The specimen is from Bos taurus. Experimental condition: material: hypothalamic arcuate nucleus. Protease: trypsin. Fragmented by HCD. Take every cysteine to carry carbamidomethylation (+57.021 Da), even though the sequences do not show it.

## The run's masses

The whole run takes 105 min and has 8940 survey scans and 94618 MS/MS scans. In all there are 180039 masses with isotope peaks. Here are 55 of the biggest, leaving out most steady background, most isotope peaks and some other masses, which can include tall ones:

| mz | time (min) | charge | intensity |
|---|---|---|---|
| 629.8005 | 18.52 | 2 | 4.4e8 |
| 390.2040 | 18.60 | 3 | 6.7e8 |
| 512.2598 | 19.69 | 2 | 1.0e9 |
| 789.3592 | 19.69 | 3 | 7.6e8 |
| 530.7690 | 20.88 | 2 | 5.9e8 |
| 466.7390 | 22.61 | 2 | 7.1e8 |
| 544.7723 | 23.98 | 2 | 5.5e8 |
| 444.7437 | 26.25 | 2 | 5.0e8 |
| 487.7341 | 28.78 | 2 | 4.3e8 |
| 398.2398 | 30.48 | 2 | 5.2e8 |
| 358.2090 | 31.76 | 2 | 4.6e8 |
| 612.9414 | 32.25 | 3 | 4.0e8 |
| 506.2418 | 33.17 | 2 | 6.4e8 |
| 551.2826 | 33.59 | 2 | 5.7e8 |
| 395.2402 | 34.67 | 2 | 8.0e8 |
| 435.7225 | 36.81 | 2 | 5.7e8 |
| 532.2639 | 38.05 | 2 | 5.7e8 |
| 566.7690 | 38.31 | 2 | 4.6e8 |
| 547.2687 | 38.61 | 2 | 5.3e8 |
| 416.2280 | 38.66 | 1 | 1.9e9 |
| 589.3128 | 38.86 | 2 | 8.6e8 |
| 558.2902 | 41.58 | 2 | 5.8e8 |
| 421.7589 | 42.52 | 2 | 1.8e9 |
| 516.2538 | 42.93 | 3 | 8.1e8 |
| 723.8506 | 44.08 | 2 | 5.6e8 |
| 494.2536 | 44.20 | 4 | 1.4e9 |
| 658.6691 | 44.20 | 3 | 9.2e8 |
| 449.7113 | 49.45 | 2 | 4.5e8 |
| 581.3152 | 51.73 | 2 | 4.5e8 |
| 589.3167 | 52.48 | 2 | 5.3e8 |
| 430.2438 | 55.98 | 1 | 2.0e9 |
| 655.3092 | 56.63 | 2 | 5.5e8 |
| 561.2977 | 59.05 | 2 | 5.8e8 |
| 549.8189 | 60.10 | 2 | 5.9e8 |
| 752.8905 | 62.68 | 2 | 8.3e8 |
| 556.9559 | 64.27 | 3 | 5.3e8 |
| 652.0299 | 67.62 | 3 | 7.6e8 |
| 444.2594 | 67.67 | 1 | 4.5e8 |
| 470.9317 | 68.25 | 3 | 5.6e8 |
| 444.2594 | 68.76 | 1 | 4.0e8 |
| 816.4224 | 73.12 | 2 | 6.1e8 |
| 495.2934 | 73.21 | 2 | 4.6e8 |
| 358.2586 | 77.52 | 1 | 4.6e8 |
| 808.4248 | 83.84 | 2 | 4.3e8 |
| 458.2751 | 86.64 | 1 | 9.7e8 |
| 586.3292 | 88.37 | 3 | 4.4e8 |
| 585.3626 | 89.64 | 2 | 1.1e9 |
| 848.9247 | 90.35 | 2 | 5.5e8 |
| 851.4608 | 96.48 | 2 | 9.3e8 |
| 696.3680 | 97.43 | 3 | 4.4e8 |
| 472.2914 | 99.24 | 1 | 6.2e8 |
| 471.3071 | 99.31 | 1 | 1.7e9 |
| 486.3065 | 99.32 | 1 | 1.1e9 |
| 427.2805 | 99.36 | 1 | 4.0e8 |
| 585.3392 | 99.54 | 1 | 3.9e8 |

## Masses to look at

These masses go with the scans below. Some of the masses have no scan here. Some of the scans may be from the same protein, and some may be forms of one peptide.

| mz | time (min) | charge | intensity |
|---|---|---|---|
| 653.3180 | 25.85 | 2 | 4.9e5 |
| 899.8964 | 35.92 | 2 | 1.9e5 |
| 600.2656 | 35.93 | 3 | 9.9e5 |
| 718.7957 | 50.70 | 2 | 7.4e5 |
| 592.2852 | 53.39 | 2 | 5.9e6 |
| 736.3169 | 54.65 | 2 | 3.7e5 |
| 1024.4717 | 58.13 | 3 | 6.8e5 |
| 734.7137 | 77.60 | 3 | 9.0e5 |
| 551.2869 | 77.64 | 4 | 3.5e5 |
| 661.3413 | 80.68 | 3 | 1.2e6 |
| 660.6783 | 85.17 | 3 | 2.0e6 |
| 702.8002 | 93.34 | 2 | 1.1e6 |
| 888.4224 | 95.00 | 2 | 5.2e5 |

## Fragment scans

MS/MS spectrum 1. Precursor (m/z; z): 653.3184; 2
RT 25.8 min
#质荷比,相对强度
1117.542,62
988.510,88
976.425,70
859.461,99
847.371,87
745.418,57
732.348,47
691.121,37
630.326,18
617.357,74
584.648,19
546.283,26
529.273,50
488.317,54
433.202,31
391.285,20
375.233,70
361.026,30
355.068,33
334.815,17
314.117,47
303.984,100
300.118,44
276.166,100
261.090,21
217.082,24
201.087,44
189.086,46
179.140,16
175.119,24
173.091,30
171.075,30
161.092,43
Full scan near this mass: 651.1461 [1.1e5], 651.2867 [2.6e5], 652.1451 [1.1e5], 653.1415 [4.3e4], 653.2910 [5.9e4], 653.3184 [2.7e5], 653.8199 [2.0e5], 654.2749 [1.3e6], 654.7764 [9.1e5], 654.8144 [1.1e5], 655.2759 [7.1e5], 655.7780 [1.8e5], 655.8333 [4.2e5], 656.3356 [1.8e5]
First choice: TSEENQELVTR (99%)
Source protein: Autophagy related 16 like 1 (ATG16L1, E1BGS8)
Assigned peaks:
* 276.166 = y(2)
* 859.461 = y(7)
* 988.510 = y(8)
* 617.357 = y(5)
* 375.233 = y(3)
* 1117.542 = y(9)
* 745.418 = y(6)
* 488.317 = y(4)
* 189.086 = b(2)
* 300.118 = b(3)-H2O
* 161.092 = a(2)
* 171.075 = b(2)-H2O
* 175.119 = y(1)
* 217.082 = int(SE)
Probable second peptide in the scan: EAMEDGEIDGNK (2+, m/z 654.27): b(2) 201.087, y(4) 433.202, y(5) 546.283, y(7) 732.348, y(8) 847.371, y(9) 976.425

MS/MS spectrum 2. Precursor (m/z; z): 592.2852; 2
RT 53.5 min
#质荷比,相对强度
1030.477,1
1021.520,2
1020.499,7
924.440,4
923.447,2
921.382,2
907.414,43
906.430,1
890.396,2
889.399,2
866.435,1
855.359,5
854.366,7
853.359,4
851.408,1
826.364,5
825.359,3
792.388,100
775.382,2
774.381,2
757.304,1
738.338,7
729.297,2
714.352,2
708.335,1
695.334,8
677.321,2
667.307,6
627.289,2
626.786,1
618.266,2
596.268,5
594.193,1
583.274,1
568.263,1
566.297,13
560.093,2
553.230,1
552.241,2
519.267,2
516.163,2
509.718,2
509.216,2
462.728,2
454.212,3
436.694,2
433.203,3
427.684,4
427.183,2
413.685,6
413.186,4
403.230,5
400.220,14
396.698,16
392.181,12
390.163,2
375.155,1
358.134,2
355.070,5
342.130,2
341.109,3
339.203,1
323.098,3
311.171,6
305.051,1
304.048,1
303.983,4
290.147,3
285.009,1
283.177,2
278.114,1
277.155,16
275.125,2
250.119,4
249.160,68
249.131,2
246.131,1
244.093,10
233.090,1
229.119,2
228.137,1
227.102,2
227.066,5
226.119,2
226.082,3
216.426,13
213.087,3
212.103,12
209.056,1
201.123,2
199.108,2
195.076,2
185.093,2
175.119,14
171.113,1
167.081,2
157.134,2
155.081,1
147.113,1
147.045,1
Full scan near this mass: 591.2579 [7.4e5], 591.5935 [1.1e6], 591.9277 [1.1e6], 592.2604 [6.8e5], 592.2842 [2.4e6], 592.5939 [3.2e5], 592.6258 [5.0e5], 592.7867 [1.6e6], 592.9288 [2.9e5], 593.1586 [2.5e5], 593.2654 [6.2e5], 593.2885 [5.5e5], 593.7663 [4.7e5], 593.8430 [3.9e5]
First choice: YLDPEYIDR (99%)
Source protein: Dynactin subunit 3 (DCTN3, Q0P5A1)
Assigned peaks:
* 792.388 = y(6)
* 249.160 = a(2)
* 907.414 = y(7)
* 277.155 = b(2)
* 396.698 = y(6)++
* 175.119 = y(1)
* 566.297 = y(4)
* 392.181 = b(3)
* 695.334 = y(5)
* 1020.499 = y(8)
* 403.230 = y(3)
* 454.212 = y(7)++
* 213.087 = int(DP)
* 290.147 = y(2)
* 677.321 = y(5)-H2O
* 199.108 = int(PE-CO)
* 342.130 = int(DPE)
* 185.093 = int(DP-CO)
* 890.396 = y(7)-NH3
* 889.399 = y(7)-H2O
* 227.102 = int(PE)
* 201.123 = int(LD-CO)
* 390.163 = int(PEY)
* 774.381 = y(6)-H2O
* 229.119 = int(LD)
Probable second peptide in the scan: KHEAIETDIAAYEER (3+, m/z 592.29): y(3) 433.203, y(4) 596.268, y(5) 667.307, y(6) 738.338, b(8) 924.440

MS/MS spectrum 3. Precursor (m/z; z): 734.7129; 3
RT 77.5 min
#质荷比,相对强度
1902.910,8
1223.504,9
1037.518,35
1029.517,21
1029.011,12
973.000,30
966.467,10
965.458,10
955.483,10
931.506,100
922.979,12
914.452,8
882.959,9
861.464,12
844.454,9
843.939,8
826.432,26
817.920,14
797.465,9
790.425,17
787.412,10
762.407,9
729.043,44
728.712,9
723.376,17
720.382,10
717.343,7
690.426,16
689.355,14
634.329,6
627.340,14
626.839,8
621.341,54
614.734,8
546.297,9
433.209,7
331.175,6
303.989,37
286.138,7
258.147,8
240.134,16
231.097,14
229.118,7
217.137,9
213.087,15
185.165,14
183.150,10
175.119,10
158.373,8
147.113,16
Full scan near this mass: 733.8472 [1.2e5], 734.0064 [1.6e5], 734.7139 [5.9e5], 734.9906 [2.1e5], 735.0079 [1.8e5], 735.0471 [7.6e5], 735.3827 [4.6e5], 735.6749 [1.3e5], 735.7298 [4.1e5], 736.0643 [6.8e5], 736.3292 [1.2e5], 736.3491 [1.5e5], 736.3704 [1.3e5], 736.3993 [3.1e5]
First choice: KEEELQAALARVEEETTQK (90%)
Source protein: Myosin-9 (MYH9, F1MQ37)
Assigned peaks:
* 729.043 = prec-NH3+++
* 1037.518 = y(18)++
* 973.000 = y(17)++
* 1029.517 = y(18)-NH3++ M+1
* 723.376 = y(13)++
* 240.134 = b(2)-H2O
* 147.113 = y(1)
* 1029.011 = y(18)-NH3++
* 787.412 = y(14)++
* 955.483 = b(17)-H2O++
* 728.712 = prec-H2O+++
* 843.939 = y(15)++
* 258.147 = b(2)
* 717.343 = y(6)-H2O

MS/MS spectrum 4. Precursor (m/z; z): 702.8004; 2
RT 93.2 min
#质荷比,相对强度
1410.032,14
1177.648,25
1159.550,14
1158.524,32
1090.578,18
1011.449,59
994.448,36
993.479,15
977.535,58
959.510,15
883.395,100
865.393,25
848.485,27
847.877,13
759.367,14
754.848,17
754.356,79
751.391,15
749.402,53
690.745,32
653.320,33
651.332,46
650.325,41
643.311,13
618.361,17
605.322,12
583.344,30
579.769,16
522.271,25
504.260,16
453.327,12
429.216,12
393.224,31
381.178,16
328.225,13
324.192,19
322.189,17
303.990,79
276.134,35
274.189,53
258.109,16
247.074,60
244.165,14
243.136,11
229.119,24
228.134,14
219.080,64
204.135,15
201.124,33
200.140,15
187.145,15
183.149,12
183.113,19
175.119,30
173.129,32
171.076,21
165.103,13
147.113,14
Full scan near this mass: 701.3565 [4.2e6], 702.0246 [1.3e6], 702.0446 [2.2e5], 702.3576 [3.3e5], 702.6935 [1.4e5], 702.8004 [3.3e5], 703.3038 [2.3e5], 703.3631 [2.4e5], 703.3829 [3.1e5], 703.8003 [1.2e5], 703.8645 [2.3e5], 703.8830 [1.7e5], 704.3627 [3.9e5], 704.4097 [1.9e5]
First choice: DMFQETMEAFR (99%)
Source protein: Myosin-9 (MYH9, F1MQ37)
Assigned peaks:
* 883.395 = y(7)
* 754.356 = y(6)
* 219.080 = a(2)
* 247.074 = b(2)
* 1011.449 = y(8)
* 994.448 = y(8)-NH3
* 653.320 = y(5)
* 1158.524 = y(9)
* 393.224 = y(3)
* 175.119 = y(1)
* 865.393 = y(7)-H2O
* 522.271 = y(4)
* 322.189 = y(2)
* 579.769 = y(9)++
* 504.260 = y(4)-H2O

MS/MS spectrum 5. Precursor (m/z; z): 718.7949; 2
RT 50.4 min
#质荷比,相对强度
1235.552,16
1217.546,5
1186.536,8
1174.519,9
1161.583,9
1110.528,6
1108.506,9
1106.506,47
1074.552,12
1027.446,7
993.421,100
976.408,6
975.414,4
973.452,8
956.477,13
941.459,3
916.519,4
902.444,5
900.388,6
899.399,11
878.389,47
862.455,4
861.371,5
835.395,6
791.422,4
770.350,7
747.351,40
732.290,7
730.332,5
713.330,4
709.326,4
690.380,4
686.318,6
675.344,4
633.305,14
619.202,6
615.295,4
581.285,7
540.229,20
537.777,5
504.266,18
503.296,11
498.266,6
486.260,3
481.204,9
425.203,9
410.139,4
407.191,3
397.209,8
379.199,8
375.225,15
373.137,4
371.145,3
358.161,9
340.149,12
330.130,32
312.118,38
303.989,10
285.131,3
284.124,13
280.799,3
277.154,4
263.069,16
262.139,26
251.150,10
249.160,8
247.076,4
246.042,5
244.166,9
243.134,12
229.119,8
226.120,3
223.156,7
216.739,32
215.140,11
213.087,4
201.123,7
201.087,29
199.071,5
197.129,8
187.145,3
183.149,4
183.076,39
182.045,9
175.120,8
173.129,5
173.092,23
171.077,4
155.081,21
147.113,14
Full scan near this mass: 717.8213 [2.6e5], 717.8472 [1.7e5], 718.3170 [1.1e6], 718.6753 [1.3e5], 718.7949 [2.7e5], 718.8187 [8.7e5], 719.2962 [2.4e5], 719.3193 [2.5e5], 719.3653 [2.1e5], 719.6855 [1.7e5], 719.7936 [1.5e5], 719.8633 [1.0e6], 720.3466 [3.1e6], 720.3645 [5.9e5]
First choice: DM(ox)FQETM(ox)EAFR (90%)
Source protein: Myosin-9 (MYH9, F1MQ37)
Assigned peaks:
* 263.069 = b(2)
* 899.399 = y(7)
* 1174.519 = y(9)
* 175.120 = y(1)
* 770.350 = y(6)
* 1027.446 = y(8)
* 835.395 = y(7)-CH4SO
* 1110.528 = y(9)-CH4SO
* 199.071 = b(2)-CH4SO
* 410.139 = b(3)
Probable second peptide in the scan: EAELDMNEELDK (2+, m/z 718.32): y(1) 147.113, b(2) 201.087, y(2) 262.139, b(3) 330.130, y(3) 375.225, y(4) 504.266, y(5) 633.305, y(6) 747.351, y(7) 878.389, y(8) 993.421, y(9) 1106.506, y(10) 1235.552

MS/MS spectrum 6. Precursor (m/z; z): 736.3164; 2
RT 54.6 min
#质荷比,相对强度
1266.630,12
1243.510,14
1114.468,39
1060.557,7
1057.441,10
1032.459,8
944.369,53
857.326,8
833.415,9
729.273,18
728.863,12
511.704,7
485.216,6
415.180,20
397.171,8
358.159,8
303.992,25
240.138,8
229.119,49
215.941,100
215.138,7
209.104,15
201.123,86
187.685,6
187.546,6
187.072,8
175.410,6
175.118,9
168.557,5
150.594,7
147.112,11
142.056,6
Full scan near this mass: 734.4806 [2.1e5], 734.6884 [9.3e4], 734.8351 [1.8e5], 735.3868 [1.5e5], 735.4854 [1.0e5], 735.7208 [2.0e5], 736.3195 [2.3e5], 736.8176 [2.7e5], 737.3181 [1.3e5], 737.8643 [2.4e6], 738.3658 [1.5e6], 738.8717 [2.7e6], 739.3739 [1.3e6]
First choice: DLEGLSQ(deam)CYEEK (25%); else something unlisted (75%)
Source protein: Myosin-9 (MYH9, F1MQ37), if the peptide is right
Assigned peaks:
* 201.123 = a(2)
* 944.369 = y(7)
* 229.119 = b(2)
* 1114.468 = y(9)
* 415.180 = b(4)
* 1243.510 = y(10)
* 147.112 = y(1)
* 1057.441 = y(8)
* 857.326 = y(6)
* 187.072 = int(EG)
* 397.171 = b(4)-H2O
* 358.159 = b(3)

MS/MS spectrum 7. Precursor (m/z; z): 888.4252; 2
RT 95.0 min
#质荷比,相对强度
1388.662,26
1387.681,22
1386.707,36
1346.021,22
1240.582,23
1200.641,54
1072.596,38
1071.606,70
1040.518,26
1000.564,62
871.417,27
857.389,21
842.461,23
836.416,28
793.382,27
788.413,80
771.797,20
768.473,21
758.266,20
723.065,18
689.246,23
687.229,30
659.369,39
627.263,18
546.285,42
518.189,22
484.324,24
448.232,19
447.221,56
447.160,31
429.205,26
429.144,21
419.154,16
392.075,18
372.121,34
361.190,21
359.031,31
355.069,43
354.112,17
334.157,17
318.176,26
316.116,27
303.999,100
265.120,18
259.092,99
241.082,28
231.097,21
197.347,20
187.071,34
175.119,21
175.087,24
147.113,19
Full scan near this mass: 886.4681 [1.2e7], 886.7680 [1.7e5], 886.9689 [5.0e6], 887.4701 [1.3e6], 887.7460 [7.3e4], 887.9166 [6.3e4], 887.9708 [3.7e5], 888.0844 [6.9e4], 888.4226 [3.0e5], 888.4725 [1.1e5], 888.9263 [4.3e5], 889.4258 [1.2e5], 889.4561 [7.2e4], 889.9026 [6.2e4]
First choice: EEMGEEAIVELVENGK (99%)
Source protein: Myosin-9 (MYH9, F1MQ37)
Assigned peaks:
* 259.092 = b(2)
* 788.413 = y(7)
* 1071.606 = y(10)
* 1000.564 = y(9)
* 447.221 = y(4)
* 1200.641 = y(11)
* 546.285 = y(5)
* 659.369 = y(6)
* 1386.707 = y(13)
* 187.071 = int(GE)
* 372.121 = b(3)-H2O
* 447.160 = b(4)
* 687.229 = b(6)-H2O
* 241.082 = b(2)-H2O
* 316.116 = int(GEE)
* 318.176 = y(3)
* 429.205 = y(4)-H2O
* 429.144 = b(4)-H2O
* 231.097 = a(2)
* 758.266 = b(7)-H2O
* 147.113 = y(1)

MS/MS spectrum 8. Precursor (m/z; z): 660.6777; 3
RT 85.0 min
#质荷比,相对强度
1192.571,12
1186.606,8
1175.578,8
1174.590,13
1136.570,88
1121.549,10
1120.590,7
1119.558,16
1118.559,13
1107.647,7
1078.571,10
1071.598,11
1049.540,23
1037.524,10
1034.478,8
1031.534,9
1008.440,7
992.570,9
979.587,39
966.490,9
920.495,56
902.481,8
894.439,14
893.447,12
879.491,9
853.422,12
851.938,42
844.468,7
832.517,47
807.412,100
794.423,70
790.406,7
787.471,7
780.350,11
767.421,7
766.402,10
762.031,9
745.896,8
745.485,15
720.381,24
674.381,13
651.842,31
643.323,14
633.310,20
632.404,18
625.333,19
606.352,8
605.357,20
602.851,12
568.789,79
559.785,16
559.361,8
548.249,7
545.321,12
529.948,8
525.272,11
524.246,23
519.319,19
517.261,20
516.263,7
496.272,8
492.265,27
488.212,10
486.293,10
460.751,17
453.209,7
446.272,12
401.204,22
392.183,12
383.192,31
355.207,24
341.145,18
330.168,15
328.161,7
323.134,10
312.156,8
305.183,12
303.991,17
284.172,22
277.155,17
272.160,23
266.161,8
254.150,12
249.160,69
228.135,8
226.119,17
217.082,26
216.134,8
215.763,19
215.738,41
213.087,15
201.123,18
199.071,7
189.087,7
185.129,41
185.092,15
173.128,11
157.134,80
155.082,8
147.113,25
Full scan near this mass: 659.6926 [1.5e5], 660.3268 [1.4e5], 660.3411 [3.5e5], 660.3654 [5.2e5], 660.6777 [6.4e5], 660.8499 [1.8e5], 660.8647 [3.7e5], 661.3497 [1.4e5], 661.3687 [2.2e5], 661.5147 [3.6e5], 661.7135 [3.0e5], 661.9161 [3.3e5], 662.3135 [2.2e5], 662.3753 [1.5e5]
First choice: YLDPEYIDRIALPDASK picked at isotope +1 (90%)
Source protein: Dynactin subunit 3 (DCTN3, Q0P5A1)
Assigned peaks:
* 794.423 = y(14)++
* 249.160 = a(2)
* 851.938 = y(15)++
* 147.113 = y(1)
* 517.261 = y(5)
* 277.155 = b(2)
* 392.183 = b(3)
* 305.183 = y(3)
* 529.948 = y(14)+++
* 745.896 = y(13)++
* 216.134 = y(2)-H2O

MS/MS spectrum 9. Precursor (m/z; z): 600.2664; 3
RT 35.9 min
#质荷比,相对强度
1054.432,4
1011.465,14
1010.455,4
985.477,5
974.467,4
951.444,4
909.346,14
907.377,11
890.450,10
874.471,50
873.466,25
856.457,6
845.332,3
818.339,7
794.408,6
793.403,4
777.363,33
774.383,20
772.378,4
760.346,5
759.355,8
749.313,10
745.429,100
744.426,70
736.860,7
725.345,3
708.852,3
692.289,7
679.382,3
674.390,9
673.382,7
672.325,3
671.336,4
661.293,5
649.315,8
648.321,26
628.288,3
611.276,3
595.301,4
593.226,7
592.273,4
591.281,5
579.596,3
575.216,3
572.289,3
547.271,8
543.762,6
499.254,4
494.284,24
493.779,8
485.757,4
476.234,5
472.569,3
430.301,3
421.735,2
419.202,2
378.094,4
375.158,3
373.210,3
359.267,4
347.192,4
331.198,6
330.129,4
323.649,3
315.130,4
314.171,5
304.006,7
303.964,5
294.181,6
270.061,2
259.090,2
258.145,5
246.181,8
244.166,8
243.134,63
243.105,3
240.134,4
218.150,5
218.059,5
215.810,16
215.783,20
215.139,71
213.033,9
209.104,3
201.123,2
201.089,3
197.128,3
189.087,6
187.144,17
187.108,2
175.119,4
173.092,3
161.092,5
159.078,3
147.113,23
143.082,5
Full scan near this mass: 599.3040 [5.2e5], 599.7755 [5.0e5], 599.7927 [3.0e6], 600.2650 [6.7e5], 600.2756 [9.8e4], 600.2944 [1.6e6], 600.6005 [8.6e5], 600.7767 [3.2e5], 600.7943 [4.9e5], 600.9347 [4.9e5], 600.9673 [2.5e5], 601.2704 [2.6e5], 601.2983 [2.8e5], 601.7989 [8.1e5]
First choice: KM(ox)DDSVGCLETAEEAK (99%)
Source protein: Myosin-9 (MYH9, F1MQ37)
Assigned peaks:
* 777.363 = y(7)
* 648.321 = y(6)
* 147.113 = y(1)
* 909.346 = b(8)
* 890.450 = y(8)
* 749.313 = b(7)
* 547.271 = y(5)
* 759.355 = y(7)-H2O
* 692.289 = b(6)
* 593.226 = b(5)
* 476.234 = y(4)
* 218.150 = y(2)
* 347.192 = y(3)
* 375.158 = b(7)++
* 575.216 = b(5)-H2O
* 201.123 = y(2)-NH3

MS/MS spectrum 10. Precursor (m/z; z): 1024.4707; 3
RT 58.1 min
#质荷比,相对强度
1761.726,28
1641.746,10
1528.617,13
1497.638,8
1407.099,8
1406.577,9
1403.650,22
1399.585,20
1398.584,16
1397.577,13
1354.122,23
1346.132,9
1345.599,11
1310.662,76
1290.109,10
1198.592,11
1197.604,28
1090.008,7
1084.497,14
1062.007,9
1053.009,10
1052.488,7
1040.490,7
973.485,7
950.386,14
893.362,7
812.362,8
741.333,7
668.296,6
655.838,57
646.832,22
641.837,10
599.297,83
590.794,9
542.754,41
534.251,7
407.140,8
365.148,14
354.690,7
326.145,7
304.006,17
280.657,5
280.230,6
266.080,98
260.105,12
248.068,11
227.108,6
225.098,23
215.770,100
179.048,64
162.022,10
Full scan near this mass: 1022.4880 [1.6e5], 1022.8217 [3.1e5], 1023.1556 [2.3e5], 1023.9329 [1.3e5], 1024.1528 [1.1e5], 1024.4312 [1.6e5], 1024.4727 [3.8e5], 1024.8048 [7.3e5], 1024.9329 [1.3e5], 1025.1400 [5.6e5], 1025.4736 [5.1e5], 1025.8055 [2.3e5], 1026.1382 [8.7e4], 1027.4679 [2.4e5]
First choice: SHTSEGTRLDIIPNSGGPGSSAGPNSTEVSC (90%)
Source protein: Protein NDRG1 (NDRG1, Q3SYX0)
Assigned peaks:
* 266.080 = y(2)
* 599.297 = b(11)++
* 1310.662 = b(12)
* 179.048 = y(1)
* 655.838 = b(12)++
* 542.754 = b(10)++
* 1761.726 = y(19)
* 225.098 = b(2)
* 1354.122 = b(28)++
* 1403.650 = b(29)++
* 646.832 = b(12)-H2O++
* 950.386 = y(9)
* 1084.497 = b(10)
* 365.148 = y(3)
* 248.068 = y(2)-H2O
* 1345.599 = b(28)-NH3++
* 1053.009 = b(22)-NH3++
* 1406.577 = y(15)
* 893.362 = y(8)
* 326.145 = b(3)
* 1090.008 = b(23)++

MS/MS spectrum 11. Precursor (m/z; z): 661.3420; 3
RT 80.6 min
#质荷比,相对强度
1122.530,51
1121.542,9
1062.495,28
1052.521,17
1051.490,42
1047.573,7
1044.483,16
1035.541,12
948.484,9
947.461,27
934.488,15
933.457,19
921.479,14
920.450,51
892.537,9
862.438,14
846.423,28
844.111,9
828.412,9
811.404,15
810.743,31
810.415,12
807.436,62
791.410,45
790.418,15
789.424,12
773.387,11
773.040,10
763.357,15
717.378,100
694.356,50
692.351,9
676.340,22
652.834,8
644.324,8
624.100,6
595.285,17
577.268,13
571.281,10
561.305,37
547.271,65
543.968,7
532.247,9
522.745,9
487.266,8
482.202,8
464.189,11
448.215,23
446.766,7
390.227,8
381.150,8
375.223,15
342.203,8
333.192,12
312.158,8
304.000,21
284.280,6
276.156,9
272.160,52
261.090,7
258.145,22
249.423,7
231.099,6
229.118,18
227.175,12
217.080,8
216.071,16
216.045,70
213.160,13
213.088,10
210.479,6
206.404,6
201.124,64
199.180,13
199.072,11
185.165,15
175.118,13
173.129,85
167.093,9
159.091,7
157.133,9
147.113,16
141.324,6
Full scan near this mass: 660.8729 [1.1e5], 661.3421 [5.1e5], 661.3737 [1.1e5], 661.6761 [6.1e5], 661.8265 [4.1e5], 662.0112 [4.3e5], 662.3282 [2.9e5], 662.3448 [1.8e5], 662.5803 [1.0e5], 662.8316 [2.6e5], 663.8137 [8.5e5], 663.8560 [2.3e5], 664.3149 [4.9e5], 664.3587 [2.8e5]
First choice: ENHTLVLLDTEGLGDVEK (99%)
Source protein: Guanylate binding protein family member 6 (LOC513659, F1N1I1)
Assigned peaks:
* 717.378 = y(7)
* 547.271 = y(5)
* 807.436 = b(7)
* 694.356 = b(6)
* 1062.495 = y(10)
* 846.423 = y(8)
* 947.461 = y(9)
* 258.145 = y(2)-H2O
* 676.340 = b(6)-H2O
* 595.285 = b(5)
* 1044.483 = y(10)-H2O
* 147.113 = y(1)
* 790.418 = b(7)-NH3
* 375.223 = y(3)
* 577.268 = b(5)-H2O
* 789.424 = b(7)-H2O
* 1035.541 = b(9)
* 464.189 = b(4)-H2O
* 828.412 = y(8)-H2O
* 522.745 = y(10)-H2O++
* 276.156 = y(2)
* 652.834 = b(12)-H2O++
* 342.203 = int(LLD)
* 482.202 = b(4)
* 381.150 = b(3)

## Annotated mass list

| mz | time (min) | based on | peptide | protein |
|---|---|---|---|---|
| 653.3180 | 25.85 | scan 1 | TSEENQELVTR | ATG16L1 |
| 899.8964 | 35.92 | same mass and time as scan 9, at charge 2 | KM(ox)DDSVGCLETAEEAK | MYH9 |
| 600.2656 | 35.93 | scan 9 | KM(ox)DDSVGCLETAEEAK | MYH9 |
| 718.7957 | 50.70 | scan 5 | DM(ox)FQETM(ox)EAFR | MYH9 |
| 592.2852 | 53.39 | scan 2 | YLDPEYIDR | DCTN3 |
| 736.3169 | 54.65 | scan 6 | DLEGLSQ(deam)CYEEK (only a guess) | MYH9, if the peptide is right |
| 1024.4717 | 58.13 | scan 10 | SHTSEGTRLDIIPNSGGPGSSAGPNSTEVSC | NDRG1 |
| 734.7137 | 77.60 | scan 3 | KEEELQAALARVEEETTQK | MYH9 |
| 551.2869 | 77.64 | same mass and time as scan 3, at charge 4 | KEEELQAALARVEEETTQK | MYH9 |
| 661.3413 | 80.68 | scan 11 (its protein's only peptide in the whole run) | ENHTLVLLDTEGLGDVEK | Guanylate binding protein family member 6 (F1N1I1) (rests on one peptide) |
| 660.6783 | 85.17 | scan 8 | YLDPEYIDRIALPDASK picked at isotope +1 | DCTN3 |
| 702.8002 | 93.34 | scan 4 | DMFQETMEAFR | MYH9 |
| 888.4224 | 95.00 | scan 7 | EEMGEEAIVELVENGK | MYH9 |

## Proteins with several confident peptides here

- Scans 2 and 8: 2 peptides of Dynactin subunit 3 (DCTN3, Q0P5A1). These scans cover residues 67-83 of its 186 residues.
- Scans 3, 4, 5, 7 and 9: 4 peptides of Myosin-9 (MYH9, F1MQ37). These scans cover residues 48-63, 317-327, 1081-1099 and 1372-1387 of its 1965 residues. Scan 6 may belong here too.